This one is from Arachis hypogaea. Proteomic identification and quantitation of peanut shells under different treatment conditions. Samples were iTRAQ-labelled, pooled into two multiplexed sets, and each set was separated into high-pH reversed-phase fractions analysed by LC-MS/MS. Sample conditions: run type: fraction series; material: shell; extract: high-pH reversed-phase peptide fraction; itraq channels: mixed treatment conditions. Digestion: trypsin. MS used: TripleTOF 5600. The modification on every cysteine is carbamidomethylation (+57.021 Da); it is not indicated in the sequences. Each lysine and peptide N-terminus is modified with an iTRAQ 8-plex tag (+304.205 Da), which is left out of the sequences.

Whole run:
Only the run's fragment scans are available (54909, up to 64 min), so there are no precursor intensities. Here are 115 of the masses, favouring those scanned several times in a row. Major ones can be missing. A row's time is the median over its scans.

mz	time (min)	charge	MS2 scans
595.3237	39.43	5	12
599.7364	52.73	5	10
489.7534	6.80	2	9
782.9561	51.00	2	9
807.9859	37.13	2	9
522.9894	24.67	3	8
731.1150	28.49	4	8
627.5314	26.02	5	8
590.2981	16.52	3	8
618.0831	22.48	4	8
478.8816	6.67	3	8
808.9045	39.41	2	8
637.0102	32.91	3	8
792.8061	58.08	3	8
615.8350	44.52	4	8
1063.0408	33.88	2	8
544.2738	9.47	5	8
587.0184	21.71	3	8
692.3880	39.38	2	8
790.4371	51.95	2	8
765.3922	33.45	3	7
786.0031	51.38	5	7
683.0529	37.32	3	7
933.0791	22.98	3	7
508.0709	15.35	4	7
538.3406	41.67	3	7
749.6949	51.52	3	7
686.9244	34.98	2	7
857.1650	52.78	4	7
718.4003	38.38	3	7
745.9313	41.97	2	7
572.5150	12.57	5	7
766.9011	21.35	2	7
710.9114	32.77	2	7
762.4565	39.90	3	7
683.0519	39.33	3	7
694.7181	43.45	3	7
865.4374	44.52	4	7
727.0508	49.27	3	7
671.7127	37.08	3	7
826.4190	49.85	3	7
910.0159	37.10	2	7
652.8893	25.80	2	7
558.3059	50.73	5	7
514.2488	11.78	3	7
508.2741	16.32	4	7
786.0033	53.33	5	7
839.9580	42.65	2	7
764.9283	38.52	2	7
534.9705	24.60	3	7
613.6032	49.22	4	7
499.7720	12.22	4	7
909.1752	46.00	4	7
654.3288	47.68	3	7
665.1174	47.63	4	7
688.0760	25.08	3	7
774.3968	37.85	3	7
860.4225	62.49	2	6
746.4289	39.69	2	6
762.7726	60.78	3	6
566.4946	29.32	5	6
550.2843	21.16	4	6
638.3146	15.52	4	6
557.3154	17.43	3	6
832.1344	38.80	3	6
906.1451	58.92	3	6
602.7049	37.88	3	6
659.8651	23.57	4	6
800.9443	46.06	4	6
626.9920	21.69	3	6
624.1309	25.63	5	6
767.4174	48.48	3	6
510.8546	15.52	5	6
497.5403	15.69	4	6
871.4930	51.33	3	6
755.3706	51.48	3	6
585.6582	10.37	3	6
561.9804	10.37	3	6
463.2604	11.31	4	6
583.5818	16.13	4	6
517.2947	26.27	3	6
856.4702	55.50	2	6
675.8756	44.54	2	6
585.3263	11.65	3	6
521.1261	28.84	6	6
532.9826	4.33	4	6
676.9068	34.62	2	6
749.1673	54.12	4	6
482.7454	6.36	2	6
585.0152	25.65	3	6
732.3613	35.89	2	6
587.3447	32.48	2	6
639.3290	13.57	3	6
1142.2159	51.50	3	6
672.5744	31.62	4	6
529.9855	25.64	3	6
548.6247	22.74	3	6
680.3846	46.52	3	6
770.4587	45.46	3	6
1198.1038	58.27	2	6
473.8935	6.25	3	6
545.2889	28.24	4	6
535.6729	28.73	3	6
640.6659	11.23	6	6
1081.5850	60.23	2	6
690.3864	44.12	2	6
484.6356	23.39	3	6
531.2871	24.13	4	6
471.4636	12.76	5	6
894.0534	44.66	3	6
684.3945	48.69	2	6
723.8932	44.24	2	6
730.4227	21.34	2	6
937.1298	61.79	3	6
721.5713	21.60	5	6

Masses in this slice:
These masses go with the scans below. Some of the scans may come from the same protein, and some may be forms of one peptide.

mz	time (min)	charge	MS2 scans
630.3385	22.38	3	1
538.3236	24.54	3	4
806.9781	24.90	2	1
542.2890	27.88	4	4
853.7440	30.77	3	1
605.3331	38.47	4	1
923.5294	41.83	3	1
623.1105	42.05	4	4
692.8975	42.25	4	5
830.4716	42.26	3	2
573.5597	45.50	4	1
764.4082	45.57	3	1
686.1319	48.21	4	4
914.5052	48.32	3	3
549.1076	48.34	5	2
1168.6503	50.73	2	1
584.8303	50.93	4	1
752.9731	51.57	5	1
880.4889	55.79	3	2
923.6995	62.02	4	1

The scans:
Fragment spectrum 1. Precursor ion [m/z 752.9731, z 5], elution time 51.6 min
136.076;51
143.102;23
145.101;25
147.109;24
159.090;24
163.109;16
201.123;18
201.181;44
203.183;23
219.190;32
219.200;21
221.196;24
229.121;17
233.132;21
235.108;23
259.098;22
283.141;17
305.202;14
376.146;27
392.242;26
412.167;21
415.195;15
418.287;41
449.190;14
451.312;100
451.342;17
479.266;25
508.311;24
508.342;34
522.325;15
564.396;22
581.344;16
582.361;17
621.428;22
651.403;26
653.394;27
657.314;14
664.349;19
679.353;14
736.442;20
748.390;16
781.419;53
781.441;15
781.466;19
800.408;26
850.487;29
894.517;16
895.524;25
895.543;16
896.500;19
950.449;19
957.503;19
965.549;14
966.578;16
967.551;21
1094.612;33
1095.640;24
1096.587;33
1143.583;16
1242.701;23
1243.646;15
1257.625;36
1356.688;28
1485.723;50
Proposed peptide: SVTLHDEGNVELWDLSSN[Deamidated]FVFSENDIGK
Assignment confidence: uncertain
Competing matches: SVTLHDEGNVELWDLSSNFVFSENDIGK picked at isotope +1 [outside chance]
The extra dalton could be deamidation or an isotope peak.
Source protein: E1 ubiquitin-activating enzyme (Ahy_A07g032472, A0A445C6Y4)
Fragment assignments, taking the likeliest candidate:
- Imm-W, 159.090
- b1, 392.242
- LWD internal, 415.195
- y1, 451.312
- b6²⁺, 479.266
- y2, 508.342
- y3, 621.428
- y4, 736.442
- y5, 850.487
- b14²⁺, 950.449
- b6, 957.503
- b8, 1143.583
- b9, 1257.625
- b10, 1356.688
- b11, 1485.723

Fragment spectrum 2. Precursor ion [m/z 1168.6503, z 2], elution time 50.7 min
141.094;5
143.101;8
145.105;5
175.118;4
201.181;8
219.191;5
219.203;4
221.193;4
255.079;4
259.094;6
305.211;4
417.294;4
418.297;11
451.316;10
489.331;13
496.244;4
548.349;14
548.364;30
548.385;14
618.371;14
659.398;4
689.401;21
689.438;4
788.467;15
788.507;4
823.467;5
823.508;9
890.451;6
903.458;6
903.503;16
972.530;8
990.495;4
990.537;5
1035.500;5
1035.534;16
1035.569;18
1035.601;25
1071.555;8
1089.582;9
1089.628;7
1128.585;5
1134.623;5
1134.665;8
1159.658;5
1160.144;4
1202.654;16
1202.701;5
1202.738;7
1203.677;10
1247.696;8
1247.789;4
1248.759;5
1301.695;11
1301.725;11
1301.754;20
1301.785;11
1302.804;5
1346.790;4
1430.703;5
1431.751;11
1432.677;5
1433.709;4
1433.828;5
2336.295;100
Proposed peptide: LAEAVDSVIVPDFQPK
Assignment confidence: secure
Competing matches: none
Source protein: E1 ubiquitin-activating enzyme (Ahy_A07g032472, A0A445C6Y4)
Fragment assignments:
- cleaved tag, 305.211
- b1, 418.297
- y1, 451.316
- b2, 489.331
- y2, 548.364
- b3, 618.371
- y3-NH3, 659.398
- b4, 689.401
- b5, 788.467
- y4, 823.508
- b6, 903.503
- b7-H2O, 972.530
- b7, 990.537
- y6, 1035.569
- y7, 1134.623
- precursor-H2O²⁺, 1159.658
- precursor-NH3²⁺, 1160.144
- b9, 1202.701
- b10, 1301.754
- y9, 1346.790
- y10, 1433.828

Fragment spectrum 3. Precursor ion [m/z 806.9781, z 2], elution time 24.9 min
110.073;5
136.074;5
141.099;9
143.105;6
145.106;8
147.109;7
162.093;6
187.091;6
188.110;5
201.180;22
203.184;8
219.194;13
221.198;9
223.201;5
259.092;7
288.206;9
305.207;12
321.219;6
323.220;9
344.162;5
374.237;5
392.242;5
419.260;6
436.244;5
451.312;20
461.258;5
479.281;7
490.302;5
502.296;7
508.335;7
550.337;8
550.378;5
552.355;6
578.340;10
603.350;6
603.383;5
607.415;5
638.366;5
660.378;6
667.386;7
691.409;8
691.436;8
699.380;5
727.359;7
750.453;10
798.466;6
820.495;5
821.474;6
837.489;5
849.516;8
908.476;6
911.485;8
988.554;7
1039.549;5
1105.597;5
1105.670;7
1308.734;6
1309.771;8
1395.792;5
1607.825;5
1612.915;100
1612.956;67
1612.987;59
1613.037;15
Proposed peptide: SSVLESVVGK
Assignment confidence: probable
Competing matches: none
Source protein: Dynamin-type G domain-containing protein (Ahy_A03g012897, A0A445DUF4)
Fragment assignments:
- b1, 392.242
- y1, 451.312
- b2-H2O, 461.258
- b2, 479.281
- y2, 508.335
- a3, 550.337
- b3, 578.340
- y3, 607.415
- b4, 691.436
- precursor-NH3²⁺, 798.466
- b7-H2O, 988.554
- precursor, 1612.956

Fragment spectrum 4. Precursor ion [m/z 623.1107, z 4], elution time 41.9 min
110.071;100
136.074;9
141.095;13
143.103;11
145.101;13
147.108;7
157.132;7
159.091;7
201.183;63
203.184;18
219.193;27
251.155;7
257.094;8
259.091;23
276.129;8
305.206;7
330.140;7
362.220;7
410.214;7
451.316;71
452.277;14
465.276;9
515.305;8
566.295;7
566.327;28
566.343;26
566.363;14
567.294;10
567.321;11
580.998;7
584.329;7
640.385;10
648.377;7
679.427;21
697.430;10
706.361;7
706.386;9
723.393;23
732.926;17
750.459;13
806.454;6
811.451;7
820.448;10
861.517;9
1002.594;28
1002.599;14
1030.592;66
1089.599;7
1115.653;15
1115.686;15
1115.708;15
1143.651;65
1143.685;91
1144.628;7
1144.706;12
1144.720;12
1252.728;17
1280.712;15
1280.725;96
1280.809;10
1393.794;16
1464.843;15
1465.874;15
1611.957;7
Proposed peptide: FDRPPLLHLAFQALDK
Assignment confidence: secure
Competing matches: none
Source protein: E1 ubiquitin-activating enzyme (Ahy_A07g032472, A0A445C6Y4)
Fragment assignments:
- Imm-H, 110.071
- FQ internal, 276.129
- y1, 451.316
- b1, 452.277
- b9³⁺, 465.276
- y2, 566.343
- b2, 567.294
- y3, 679.427
- b9²⁺, 697.430
- b3-NH3, 706.386
- b3, 723.393
- b10²⁺, 732.926
- y4, 750.459
- b11²⁺, 806.454
- b4, 820.448
- a6, 1002.594
- b6, 1030.592
- b7, 1143.685
- a8, 1252.728
- b8, 1280.725
- b9, 1393.794
- b10, 1464.843
- b11, 1611.957

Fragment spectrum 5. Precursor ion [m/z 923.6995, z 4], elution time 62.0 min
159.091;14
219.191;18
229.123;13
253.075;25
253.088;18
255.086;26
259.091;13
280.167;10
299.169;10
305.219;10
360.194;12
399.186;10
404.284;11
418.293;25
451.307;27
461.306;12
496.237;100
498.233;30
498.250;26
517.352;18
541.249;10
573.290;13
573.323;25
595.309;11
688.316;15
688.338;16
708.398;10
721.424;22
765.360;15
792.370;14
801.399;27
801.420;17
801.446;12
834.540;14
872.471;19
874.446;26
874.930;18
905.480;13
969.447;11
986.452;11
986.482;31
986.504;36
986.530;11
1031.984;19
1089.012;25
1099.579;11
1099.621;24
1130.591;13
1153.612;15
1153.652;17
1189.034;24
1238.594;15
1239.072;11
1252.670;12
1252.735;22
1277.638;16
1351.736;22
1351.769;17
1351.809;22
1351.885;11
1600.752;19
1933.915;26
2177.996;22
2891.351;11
Proposed peptide: VGPETENVFHDAFWENMSVVINALDNVNAR
Assignment confidence: probable
Competing matches: none
Source protein: E1 ubiquitin-activating enzyme (Ahy_A07g032472, A0A445C6Y4)
Fragment assignments:
- Imm-W, 159.091
- INA internal, 299.169
- y3, 360.194
- b1, 404.284
- b2, 461.306
- y6, 688.338
- y7, 801.420
- y8, 872.471
- b13²⁺, 874.446
- y9, 986.504
- b15²⁺, 1031.984
- b16²⁺, 1089.012
- y10, 1099.579
- b8, 1130.591
- b18-H2O²⁺, 1189.034
- b19-H2O²⁺, 1238.594
- b19-NH3²⁺, 1239.072
- b14, 1933.915
- b23, 2891.351

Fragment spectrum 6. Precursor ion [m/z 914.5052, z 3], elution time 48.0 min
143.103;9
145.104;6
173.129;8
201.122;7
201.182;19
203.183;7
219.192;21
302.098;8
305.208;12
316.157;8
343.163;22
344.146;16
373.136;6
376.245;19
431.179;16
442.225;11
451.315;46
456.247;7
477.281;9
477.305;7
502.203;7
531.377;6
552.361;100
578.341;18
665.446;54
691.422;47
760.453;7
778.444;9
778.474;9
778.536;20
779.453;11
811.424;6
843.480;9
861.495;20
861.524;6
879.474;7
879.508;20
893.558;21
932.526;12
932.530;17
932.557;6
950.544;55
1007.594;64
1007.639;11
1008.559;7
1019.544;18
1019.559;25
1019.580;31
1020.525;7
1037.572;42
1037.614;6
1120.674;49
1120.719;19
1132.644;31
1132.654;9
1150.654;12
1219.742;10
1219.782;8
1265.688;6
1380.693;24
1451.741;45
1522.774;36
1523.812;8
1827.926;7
Proposed peptide: ATTLSTASIDDAAVINDLITK
Assignment confidence: secure
Competing matches: none
Source protein: E1 ubiquitin-activating enzyme (Ahy_A07g032472, A0A445C6Y4)
Fragment assignments:
- LS-CO internal, 173.129
- LS internal, 201.122
- DDA internal, 302.098
- cleaved tag, 305.208
- b1, 376.245
- VIND internal, 442.225
- y1, 451.315
- b2, 477.305
- y2, 552.361
- b3, 578.341
- y3, 665.446
- b4, 691.422
- b5-H2O, 760.453
- b5, 778.474
- y4, 778.536
- b6-H2O, 861.495
- b6, 879.508
- y5, 893.558
- b7-H2O, 932.530
- b7, 950.544
- y6, 1007.594
- b8-H2O, 1019.559
- b8, 1037.572
- y7, 1120.674
- b9-H2O, 1132.654
- b9, 1150.654
- y8, 1219.742
- b10, 1265.688
- b11, 1380.693
- b12, 1451.741
- b13, 1522.774

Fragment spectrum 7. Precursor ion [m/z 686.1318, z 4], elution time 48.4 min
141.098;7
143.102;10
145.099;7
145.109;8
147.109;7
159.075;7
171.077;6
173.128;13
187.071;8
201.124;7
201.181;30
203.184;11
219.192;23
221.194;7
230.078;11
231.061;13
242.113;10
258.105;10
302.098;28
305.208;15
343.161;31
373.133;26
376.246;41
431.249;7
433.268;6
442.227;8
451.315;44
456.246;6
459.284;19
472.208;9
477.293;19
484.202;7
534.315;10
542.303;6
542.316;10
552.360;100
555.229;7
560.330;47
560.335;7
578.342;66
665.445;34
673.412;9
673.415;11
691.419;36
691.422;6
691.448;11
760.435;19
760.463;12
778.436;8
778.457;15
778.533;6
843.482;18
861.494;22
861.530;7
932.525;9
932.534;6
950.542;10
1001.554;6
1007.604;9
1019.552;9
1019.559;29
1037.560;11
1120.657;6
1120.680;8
The same neutral mass as scan 6, at another charge and at about the same time. The peaks in common include scan 6's b7, b8, y1, y2, y3, y4, y6 and y7.
Proposed peptide: ATTLSTASIDDAAVINDLITK
Assignment confidence: secure
Competing matches: none
Source protein: E1 ubiquitin-activating enzyme (Ahy_A07g032472, A0A445C6Y4)
Fragment assignments:
- AS internal, 159.075
- LS-CO internal, 173.128
- DA internal, 187.071
- LS internal, 201.124
- DD internal, 231.061
- DAA internal, 258.105
- DDA internal, 302.098
- cleaved tag, 305.208
- IND internal, 343.161
- DDAA internal, 373.133
- b1, 376.246
- VIND internal, 442.227
- y1, 451.315
- INDL internal, 456.246
- b2-H2O, 459.284
- b2, 477.293
- y2, 552.360
- b3-H2O, 560.335
- b3, 578.342
- y3, 665.445
- b4-H2O, 673.415
- b4, 691.422
- b5-H2O, 760.435
- b5, 778.457
- y4, 778.533
- b6-H2O, 861.494
- b7-H2O, 932.534
- b7, 950.542
- y6, 1007.604
- b8-H2O, 1019.559
- b8, 1037.560
- y7, 1120.680

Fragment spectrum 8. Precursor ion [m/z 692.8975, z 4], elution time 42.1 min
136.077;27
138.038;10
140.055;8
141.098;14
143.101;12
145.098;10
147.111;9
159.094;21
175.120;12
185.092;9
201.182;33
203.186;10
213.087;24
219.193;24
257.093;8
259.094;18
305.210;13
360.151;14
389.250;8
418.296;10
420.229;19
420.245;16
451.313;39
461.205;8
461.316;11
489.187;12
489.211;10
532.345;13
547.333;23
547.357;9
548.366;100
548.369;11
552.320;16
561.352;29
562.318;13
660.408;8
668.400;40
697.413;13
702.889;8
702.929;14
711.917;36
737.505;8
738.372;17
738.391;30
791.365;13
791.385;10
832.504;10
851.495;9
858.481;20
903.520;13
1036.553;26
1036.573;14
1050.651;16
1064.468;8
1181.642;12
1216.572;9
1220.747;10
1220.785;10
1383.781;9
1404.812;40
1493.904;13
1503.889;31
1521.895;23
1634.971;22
Against scan 2, this peptide measures about 432.27 Da heavier. The peaks in common include that scan's y1 and y2. Moved by the same mass: that scan's b9 to 1634.971 (b10 here).
Proposed peptide: KLAEAVDSVIVPDFQPK
Assignment confidence: probable
Competing matches: none
Source protein: E1 ubiquitin-activating enzyme (Ahy_A07g032472, A0A445C6Y4)
Fragment assignments:
- cleaved tag, 305.210
- PDF internal, 360.151
- y1, 451.313
- b3²⁺, 461.316
- y2, 548.369
- b5²⁺, 561.352
- b7²⁺, 668.400
- b8²⁺, 711.917
- b1, 737.505
- b8-H2O, 1404.812
- a9, 1493.904
- b9-H2O, 1503.889
- b9, 1521.895
- b10, 1634.971

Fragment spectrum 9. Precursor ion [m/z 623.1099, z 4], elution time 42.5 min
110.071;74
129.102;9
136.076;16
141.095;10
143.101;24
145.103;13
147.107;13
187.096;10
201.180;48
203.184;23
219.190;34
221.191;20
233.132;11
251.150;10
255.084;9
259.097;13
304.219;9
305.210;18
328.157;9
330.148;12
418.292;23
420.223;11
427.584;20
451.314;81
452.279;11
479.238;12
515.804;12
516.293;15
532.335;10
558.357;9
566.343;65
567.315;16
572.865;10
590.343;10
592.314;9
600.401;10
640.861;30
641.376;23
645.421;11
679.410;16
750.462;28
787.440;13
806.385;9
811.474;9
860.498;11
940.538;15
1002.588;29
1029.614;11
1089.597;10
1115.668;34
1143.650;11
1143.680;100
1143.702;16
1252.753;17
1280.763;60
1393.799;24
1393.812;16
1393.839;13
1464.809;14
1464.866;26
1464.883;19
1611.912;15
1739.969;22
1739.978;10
The same precursor as scan 4. The peaks in common include that scan's b1, b7, b10, y1, y2 and y4.
Proposed peptide: FDRPPLLHLAFQALDK
Assignment confidence: secure
Competing matches: none
Source protein: E1 ubiquitin-activating enzyme (Ahy_A07g032472, A0A445C6Y4)
Fragment assignments:
- Imm-H, 110.071
- LH internal, 251.150
- cleaved tag, 305.210
- b8³⁺, 427.584
- y1, 451.314
- b1, 452.279
- b6²⁺, 515.804
- y2, 566.343
- b2, 567.315
- y4, 750.462
- y5-H2O, 860.498
- b7, 1143.680
- b8, 1280.763
- b9, 1393.839
- b10, 1464.866
- b11, 1611.912
- b12, 1739.978

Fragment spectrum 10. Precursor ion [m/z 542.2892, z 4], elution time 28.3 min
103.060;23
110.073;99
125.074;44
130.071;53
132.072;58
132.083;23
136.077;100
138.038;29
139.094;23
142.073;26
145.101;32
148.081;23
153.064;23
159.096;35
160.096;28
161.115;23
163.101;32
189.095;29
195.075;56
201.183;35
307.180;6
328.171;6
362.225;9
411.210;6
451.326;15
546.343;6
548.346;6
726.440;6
Proposed peptide: none found

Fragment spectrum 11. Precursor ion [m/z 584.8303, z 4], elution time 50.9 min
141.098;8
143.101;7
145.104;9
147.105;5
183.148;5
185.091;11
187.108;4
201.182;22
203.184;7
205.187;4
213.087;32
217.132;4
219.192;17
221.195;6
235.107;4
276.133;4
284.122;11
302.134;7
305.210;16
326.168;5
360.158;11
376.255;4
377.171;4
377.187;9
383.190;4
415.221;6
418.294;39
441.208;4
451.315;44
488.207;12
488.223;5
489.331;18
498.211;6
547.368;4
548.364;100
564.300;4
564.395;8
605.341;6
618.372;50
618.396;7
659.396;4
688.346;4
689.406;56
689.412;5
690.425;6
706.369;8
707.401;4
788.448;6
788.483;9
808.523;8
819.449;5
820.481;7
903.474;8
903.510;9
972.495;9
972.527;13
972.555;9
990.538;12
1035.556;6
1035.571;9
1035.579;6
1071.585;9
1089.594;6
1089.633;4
The same neutral mass as scan 2, at another charge and at about the same time. Shared peaks include that scan's b3, b4, b5, b6, b7, y1, y2 and y6.
Proposed peptide: LAEAVDSVIVPDFQPK
Assignment confidence: secure
Competing matches: none
Source protein: E1 ubiquitin-activating enzyme (Ahy_A07g032472, A0A445C6Y4)
Fragment assignments:
- PD-CO internal, 185.091
- SV internal, 187.108
- PD internal, 213.087
- FQ internal, 276.133
- VDS-H2O internal, 284.122
- VDS internal, 302.134
- cleaved tag, 305.210
- b1, 418.294
- y1, 451.315
- b2, 489.331
- y2, 548.364
- b3, 618.372
- y3-NH3, 659.396
- b4, 689.412
- b5, 788.483
- b6, 903.510
- b7-H2O, 972.527
- b7, 990.538
- y6, 1035.579
- b8-H2O, 1071.585
- b8, 1089.594

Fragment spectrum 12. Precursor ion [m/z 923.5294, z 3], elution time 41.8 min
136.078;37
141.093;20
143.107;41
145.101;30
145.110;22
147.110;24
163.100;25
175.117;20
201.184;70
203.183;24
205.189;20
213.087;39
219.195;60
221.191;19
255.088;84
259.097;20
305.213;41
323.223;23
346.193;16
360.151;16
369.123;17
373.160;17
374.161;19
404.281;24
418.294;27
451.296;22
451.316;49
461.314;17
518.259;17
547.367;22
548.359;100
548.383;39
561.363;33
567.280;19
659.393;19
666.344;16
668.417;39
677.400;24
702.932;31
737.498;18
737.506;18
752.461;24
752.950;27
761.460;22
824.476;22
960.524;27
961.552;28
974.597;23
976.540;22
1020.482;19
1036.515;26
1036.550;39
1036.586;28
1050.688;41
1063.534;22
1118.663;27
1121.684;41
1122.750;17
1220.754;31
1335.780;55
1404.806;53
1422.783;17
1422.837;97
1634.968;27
The same neutral mass as scan 8, at another charge and at about the same time. Recurring here: that scan's b1, b3²⁺, b5²⁺, b10 and y1.
Proposed peptide: KLAEAVDSVIVPDFQPK
Assignment confidence: probable
Competing matches: none
Source protein: E1 ubiquitin-activating enzyme (Ahy_A07g032472, A0A445C6Y4)
Fragment assignments:
- cleaved tag, 305.213
- y1, 451.316
- b3²⁺, 461.314
- b5²⁺, 561.363
- y3-NH3, 659.393
- b7²⁺, 668.417
- b8-H2O²⁺, 702.932
- b1, 737.506
- b9-H2O²⁺, 752.461
- b9-NH3²⁺, 752.950
- b9²⁺, 761.460
- y12²⁺, 824.476
- b4, 1050.688
- b8-H2O, 1404.806
- b8, 1422.837
- b10, 1634.968

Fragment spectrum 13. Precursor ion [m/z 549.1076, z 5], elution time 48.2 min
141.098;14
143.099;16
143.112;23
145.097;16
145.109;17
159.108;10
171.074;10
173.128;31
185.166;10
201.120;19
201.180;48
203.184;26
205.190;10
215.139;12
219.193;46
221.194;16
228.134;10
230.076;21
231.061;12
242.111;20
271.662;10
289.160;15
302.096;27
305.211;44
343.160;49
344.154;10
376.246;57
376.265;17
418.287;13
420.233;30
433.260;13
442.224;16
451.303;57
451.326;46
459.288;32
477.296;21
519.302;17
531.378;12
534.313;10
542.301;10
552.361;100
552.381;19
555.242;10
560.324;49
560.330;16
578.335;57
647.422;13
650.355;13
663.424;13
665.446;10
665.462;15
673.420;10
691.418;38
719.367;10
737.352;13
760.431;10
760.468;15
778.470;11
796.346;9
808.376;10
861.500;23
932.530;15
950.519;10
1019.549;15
Same neutral mass as scan 7, at another charge and at about the same time. Recurring here: that scan's b1, b2, b3, b4, b5, y1, y2 and y3.
Proposed peptide: ATTLSTASIDDAAVINDLITK
Assignment confidence: probable
Competing matches: none
Source protein: E1 ubiquitin-activating enzyme (Ahy_A07g032472, A0A445C6Y4)
Fragment assignments:
- DDA internal, 302.096
- cleaved tag, 305.211
- IND internal, 343.160
- b1, 376.246
- VIND internal, 442.224
- y1, 451.326
- b2-H2O, 459.288
- b2, 477.296
- y2, 552.361
- b3-H2O, 560.330
- b3, 578.335
- y3-H2O, 647.422
- y3, 665.446
- b4-H2O, 673.420
- b4, 691.418
- b5-H2O, 760.431
- b5, 778.470
- b6-H2O, 861.500
- b7-H2O, 932.530
- b8-H2O, 1019.549

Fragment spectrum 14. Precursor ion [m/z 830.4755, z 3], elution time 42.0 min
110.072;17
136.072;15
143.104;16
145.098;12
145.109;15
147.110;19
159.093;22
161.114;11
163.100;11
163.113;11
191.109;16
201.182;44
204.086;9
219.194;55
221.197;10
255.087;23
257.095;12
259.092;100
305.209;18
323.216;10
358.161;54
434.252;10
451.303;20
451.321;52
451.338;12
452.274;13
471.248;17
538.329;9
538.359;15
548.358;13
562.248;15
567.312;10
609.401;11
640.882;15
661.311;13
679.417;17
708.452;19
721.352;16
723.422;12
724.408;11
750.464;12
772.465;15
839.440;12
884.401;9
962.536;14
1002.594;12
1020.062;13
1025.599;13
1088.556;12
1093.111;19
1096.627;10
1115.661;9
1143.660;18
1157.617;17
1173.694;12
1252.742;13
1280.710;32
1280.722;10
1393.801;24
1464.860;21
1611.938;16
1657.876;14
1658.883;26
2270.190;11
Same neutral mass as scan 9, in a different charge state. Recurring here: that scan's b1, b2, b10, b11, y1 and y4.
Proposed peptide: FDRPPLLHLAFQALDK
Assignment confidence: secure
Competing matches: none
Source protein: E1 ubiquitin-activating enzyme (Ahy_A07g032472, A0A445C6Y4)
Fragment assignments:
- Imm-H, 110.072
- cleaved tag, 305.209
- y1, 451.321
- b1, 452.274
- b2, 567.312
- b8²⁺, 640.882
- y3, 679.417
- b3, 723.422
- b10-NH3²⁺, 724.408
- y4, 750.464
- b15²⁺, 1020.062
- y6, 1025.599
- y7, 1096.627
- a8, 1252.742
- b8, 1280.722
- b9, 1393.801
- b10, 1464.860
- b11, 1611.938

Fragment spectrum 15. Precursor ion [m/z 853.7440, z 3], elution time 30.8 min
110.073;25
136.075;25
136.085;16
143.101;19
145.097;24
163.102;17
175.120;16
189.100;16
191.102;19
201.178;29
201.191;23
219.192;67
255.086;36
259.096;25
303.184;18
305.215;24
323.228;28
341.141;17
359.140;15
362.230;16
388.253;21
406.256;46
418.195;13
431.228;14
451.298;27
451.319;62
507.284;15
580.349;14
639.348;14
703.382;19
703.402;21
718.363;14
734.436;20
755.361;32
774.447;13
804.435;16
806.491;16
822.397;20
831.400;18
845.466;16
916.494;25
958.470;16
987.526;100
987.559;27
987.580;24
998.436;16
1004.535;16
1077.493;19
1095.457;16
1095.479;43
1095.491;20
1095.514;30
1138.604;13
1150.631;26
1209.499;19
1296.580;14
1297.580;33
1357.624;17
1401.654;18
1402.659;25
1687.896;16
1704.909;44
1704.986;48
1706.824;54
Proposed peptide: TPAEVNAYLSNPNEYTNAMR
Assignment confidence: secure
Competing matches: none
Source protein: a variant or close relative of E1 ubiquitin-activating enzyme (Ahy_A07g032472, A0A445C6Y4)
Fragment assignments:
- Imm-Y, 136.075
- y1, 175.120
- y3²⁺, 189.100
- cleaved tag, 305.215
- b1, 406.256
- b4, 703.402
- y6, 755.361
- b6, 916.494
- b7, 987.526
- y8, 998.436
- y19²⁺, 1077.493
- y9, 1095.491
- y11, 1296.580

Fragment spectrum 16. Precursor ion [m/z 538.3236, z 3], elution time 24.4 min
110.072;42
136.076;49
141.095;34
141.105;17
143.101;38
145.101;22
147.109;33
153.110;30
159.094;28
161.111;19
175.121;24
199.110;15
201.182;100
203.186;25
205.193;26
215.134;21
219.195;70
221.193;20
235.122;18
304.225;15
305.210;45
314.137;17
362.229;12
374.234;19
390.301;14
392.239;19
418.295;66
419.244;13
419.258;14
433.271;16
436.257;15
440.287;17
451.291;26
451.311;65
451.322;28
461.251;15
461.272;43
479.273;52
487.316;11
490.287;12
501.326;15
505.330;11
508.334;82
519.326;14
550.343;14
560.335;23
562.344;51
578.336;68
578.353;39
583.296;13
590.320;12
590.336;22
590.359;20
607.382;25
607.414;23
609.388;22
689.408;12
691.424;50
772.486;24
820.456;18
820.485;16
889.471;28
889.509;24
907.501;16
The same neutral mass as scan 3, in a different charge state. The peaks in common include scan 3's b1, b2, b3, b4, y1, y2 and y3.
Proposed peptide: SSVLESVVGK
Assignment confidence: secure
Competing matches: none
Source protein: Dynamin-type G domain-containing protein (Ahy_A03g012897, A0A445DUF4)
Fragment assignments:
- cleaved tag, 305.210
- b1, 392.239
- y1, 451.322
- b2-H2O, 461.272
- b2, 479.273
- y2, 508.334
- a3, 550.343
- b3-H2O, 560.335
- b3, 578.353
- y3, 607.414
- b4, 691.424
- b5, 820.485
- b6-H2O, 889.509
- b6, 907.501

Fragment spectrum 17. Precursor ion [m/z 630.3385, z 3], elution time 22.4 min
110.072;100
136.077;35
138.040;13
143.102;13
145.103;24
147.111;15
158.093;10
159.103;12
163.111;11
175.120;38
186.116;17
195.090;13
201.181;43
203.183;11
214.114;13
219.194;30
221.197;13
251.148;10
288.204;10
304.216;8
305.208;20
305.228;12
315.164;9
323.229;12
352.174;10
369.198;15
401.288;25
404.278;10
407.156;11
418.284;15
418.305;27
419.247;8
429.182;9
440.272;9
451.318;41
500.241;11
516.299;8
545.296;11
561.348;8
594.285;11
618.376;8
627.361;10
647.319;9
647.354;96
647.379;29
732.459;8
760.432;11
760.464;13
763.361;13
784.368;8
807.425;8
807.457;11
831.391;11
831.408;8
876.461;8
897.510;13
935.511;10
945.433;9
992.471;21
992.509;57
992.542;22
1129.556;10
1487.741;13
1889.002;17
Proposed peptide: IGGDIHGQYQDLLR
Assignment confidence: secure
Competing matches: none
Source protein: Serine/threonine-protein phosphatase (Ahy_B06g081005, A0A444YJY2)
Fragment assignments:
- Imm-H, 110.072
- Imm-Y, 136.077
- y1-NH3, 158.093
- y1, 175.120
- y2, 288.204
- y3, 401.288
- YQD internal, 407.156
- b4, 647.354
- a5, 732.459
- b5, 760.464
- y6, 807.425
- b6, 897.510
- y7, 935.511
- y8, 992.509
- y9, 1129.556

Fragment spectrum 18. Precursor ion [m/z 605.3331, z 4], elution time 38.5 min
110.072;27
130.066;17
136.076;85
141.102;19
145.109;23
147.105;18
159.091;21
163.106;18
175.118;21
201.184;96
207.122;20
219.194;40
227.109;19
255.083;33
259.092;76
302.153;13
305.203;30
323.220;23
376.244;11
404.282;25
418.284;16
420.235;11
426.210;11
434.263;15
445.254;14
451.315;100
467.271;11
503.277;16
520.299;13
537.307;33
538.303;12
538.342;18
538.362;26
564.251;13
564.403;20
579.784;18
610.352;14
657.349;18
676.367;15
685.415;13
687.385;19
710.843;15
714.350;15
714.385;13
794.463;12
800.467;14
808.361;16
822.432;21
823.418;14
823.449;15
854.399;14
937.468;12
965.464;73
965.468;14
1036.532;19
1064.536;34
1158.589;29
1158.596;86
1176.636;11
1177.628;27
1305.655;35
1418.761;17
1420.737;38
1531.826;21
Proposed peptide: EALRDPGDFLLSDFSK
Assignment confidence: probable
Competing matches: none
Source protein: E1 ubiquitin-activating enzyme (Ahy_A07g032472, A0A445C6Y4)
Fragment assignments:
- b1, 434.263
- b5²⁺, 445.254
- y1, 451.315
- y2, 538.342
- y3, 685.415
- b8, 1158.596
- b9, 1305.655
- b10, 1418.761
- b11, 1531.826

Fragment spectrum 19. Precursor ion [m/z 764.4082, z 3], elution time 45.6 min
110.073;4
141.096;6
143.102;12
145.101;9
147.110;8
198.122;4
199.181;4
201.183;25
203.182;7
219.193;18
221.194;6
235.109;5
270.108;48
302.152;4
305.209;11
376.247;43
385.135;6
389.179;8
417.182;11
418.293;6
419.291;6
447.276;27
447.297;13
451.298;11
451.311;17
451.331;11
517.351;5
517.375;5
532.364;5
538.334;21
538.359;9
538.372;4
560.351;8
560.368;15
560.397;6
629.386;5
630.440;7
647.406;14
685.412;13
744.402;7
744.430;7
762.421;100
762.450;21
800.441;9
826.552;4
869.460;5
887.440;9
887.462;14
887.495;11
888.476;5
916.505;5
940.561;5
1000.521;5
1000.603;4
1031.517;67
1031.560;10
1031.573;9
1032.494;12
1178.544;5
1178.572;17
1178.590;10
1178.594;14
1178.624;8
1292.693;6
Proposed peptide: AALSDPGDFLLSDFSK
Assignment confidence: secure
Competing matches: none
Source protein: a variant or close relative of E1 ubiquitin-activating enzyme (Ahy_A07g032472, A0A445C6Y4)
Fragment assignments:
- DPG internal, 270.108
- cleaved tag, 305.209
- b1, 376.247
- DPGD internal, 385.135
- a2, 419.291
- b2, 447.276
- y1, 451.311
- a3, 532.364
- y2, 538.359
- b3, 560.368
- b4-H2O, 629.386
- b4, 647.406
- y3, 685.412
- b5-H2O, 744.430
- b5, 762.421
- y4, 800.441
- y5-H2O, 869.460
- y5, 887.462
- b7, 916.505
- b8, 1031.517
- b9, 1178.594

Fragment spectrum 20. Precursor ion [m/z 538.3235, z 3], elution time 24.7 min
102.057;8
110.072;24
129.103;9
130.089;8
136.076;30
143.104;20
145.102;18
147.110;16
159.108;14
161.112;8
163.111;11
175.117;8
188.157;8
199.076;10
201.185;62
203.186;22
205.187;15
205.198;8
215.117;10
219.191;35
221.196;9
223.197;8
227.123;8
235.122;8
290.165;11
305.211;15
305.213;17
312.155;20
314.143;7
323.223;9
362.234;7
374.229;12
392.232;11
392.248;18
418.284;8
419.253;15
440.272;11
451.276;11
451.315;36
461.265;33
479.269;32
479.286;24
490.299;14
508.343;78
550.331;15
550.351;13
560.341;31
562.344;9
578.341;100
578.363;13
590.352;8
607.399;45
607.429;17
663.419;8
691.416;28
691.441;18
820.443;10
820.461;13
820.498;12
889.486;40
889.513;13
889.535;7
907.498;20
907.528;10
The same precursor as scan 16 and at about the same time. Shared peaks include that scan's b1, b2, b3, b6, y1, y2 and y3.
Proposed peptide: SSVLESVVGK
Assignment confidence: secure
Competing matches: none
Source protein: Dynamin-type G domain-containing protein (Ahy_A03g012897, A0A445DUF4)
Fragment assignments:
- cleaved tag, 305.211
- b1, 392.248
- a2, 451.276
- y1, 451.315
- b2-H2O, 461.265
- b2, 479.269
- y2, 508.343
- a3, 550.351
- b3-H2O, 560.341
- b3, 578.341
- y3, 607.399
- b4, 691.441
- b5, 820.461
- b6-H2O, 889.486
- b6, 907.498

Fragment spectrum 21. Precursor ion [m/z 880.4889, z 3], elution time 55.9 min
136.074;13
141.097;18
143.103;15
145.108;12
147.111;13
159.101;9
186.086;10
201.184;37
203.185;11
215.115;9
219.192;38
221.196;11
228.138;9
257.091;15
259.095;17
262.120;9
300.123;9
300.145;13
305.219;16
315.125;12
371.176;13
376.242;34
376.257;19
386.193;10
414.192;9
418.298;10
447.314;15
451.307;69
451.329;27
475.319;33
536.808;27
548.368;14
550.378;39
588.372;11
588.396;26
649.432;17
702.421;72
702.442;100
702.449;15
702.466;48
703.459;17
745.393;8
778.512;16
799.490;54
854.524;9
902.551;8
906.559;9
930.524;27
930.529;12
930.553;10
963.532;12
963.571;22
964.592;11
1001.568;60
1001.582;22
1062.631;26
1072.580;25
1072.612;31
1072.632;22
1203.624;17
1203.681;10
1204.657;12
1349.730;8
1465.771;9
Proposed peptide: AVLNPMAAMFGGIVGQEVVK
Assignment confidence: secure
Competing matches: none
Source protein: E1 ubiquitin-activating enzyme (Ahy_A07g032472, A0A445C6Y4)
Fragment assignments:
- FGG internal, 262.120
- PMAA internal, 371.176
- b1, 376.257
- b2, 475.319
- y2, 550.378
- y8²⁺, 588.372
- b3, 588.396
- b4, 702.442
- y4, 778.512
- b5, 799.490
- y5, 906.559
- b6, 930.529
- y6, 963.571
- b7, 1001.582
- y7, 1062.631
- b8, 1072.612

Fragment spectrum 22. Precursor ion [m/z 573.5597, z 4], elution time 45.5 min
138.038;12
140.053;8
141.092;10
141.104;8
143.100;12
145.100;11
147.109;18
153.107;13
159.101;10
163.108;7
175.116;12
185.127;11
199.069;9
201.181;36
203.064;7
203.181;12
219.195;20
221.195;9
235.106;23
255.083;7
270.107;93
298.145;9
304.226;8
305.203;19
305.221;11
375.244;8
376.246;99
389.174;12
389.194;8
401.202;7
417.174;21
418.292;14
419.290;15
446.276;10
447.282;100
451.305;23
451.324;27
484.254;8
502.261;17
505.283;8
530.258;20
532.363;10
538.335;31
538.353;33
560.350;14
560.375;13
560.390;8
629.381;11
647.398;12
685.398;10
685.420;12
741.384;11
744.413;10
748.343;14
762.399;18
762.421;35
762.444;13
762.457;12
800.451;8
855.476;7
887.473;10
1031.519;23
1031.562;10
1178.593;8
Same neutral mass as scan 19, at another charge and at about the same time. Recurring here: scan 19's b4, b5, b8, b9, y2, y3, y4 and y5.
Proposed peptide: AALSDPGDFLLSDFSK
Assignment confidence: secure
Competing matches: none
Source protein: a variant or close relative of E1 ubiquitin-activating enzyme (Ahy_A07g032472, A0A445C6Y4)
Fragment assignments:
- DPG internal, 270.107
- b1, 376.246
- PGDF internal, 417.174
- a2, 419.290
- b2, 447.282
- y1, 451.324
- PGDFL internal, 530.258
- a3, 532.363
- y2, 538.353
- b3, 560.375
- b4-H2O, 629.381
- b4, 647.398
- y3, 685.420
- b5-H2O, 744.413
- b5, 762.421
- y4, 800.451
- y5, 887.473
- b8, 1031.519
- b9, 1178.593

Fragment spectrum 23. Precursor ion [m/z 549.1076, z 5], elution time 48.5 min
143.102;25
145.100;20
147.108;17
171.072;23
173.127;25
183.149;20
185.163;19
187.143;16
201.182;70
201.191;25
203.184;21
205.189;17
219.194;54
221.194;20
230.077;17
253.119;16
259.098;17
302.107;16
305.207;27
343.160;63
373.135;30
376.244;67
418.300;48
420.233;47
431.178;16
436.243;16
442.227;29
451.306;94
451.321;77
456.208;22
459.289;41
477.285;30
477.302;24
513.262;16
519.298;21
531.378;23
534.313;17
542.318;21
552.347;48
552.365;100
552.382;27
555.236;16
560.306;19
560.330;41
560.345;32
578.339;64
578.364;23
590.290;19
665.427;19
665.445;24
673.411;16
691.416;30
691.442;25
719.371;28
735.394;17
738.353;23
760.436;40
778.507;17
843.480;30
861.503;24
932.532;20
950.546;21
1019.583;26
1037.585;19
Same precursor as scan 13 and at about the same time. Shared peaks include scan 13's b1, b2, b3, y1, y2 and y3.
Proposed peptide: ATTLSTASIDDAAVINDLITK
Assignment confidence: probable
Competing matches: none
Source protein: E1 ubiquitin-activating enzyme (Ahy_A07g032472, A0A445C6Y4)
Fragment assignments:
- IND internal, 343.160
- DDAA internal, 373.135
- b1, 376.244
- SIDD internal, 431.178
- VIND internal, 442.227
- y1, 451.321
- b2-H2O, 459.289
- b2, 477.302
- y2, 552.365
- b3-H2O, 560.330
- b3, 578.339
- y3, 665.445
- b4-H2O, 673.411
- b4, 691.442
- b5-H2O, 760.436
- b6-H2O, 861.503
- b7-H2O, 932.532
- b7, 950.546
- b8-H2O, 1019.583
- b8, 1037.585

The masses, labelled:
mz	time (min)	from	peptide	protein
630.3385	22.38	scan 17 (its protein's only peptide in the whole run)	IGGDIHGQYQDLLR	Serine/threonine-protein phosphatase (A0A444YJY2) (rests on one peptide)
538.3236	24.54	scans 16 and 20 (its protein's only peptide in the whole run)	SSVLESVVGK	Dynamin-type G domain-containing protein (A0A445DUF4) (rests on one peptide)
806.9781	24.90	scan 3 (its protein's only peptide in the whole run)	SSVLESVVGK	Dynamin-type G domain-containing protein (A0A445DUF4) (rests on one peptide)
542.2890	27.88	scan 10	unknown	-
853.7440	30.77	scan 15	TPAEVNAYLSNPNEYTNAMR	a variant or close relative of E1 ubiquitin-activating enzyme (A0A445C6Y4)
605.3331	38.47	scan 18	EALRDPGDFLLSDFSK	E1 ubiquitin-activating enzyme (A0A445C6Y4)
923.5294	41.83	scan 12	KLAEAVDSVIVPDFQPK	E1 ubiquitin-activating enzyme (A0A445C6Y4)
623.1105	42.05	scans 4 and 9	FDRPPLLHLAFQALDK	E1 ubiquitin-activating enzyme (A0A445C6Y4)
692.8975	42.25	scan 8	KLAEAVDSVIVPDFQPK	E1 ubiquitin-activating enzyme (A0A445C6Y4)
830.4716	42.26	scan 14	FDRPPLLHLAFQALDK	E1 ubiquitin-activating enzyme (A0A445C6Y4)
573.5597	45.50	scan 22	AALSDPGDFLLSDFSK	a variant or close relative of E1 ubiquitin-activating enzyme (A0A445C6Y4)
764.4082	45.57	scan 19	AALSDPGDFLLSDFSK	a variant or close relative of E1 ubiquitin-activating enzyme (A0A445C6Y4)
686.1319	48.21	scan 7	ATTLSTASIDDAAVINDLITK	E1 ubiquitin-activating enzyme (A0A445C6Y4)
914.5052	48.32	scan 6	ATTLSTASIDDAAVINDLITK	E1 ubiquitin-activating enzyme (A0A445C6Y4)
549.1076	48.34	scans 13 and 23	ATTLSTASIDDAAVINDLITK	E1 ubiquitin-activating enzyme (A0A445C6Y4)
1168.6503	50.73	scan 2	LAEAVDSVIVPDFQPK	E1 ubiquitin-activating enzyme (A0A445C6Y4)
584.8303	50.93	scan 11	LAEAVDSVIVPDFQPK	E1 ubiquitin-activating enzyme (A0A445C6Y4)
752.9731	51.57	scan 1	SVTLHDEGNVELWDLSSN[Deamidated]FVFSENDIGK (uncertain)	E1 ubiquitin-activating enzyme (A0A445C6Y4)
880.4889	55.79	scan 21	AVLNPMAAMFGGIVGQEVVK	E1 ubiquitin-activating enzyme (A0A445C6Y4)
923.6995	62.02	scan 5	VGPETENVFHDAFWENMSVVINALDNVNAR	E1 ubiquitin-activating enzyme (A0A445C6Y4)

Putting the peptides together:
- Scans 1, 2, 4, 5, 6, 7, 8, 9, 11, 12, 13, 14, 15, 18, 19, 21, 22 and 23: 10 peptides of E1 ubiquitin-activating enzyme (Ahy_A07g032472, A0A445C6Y4) or of its close relatives.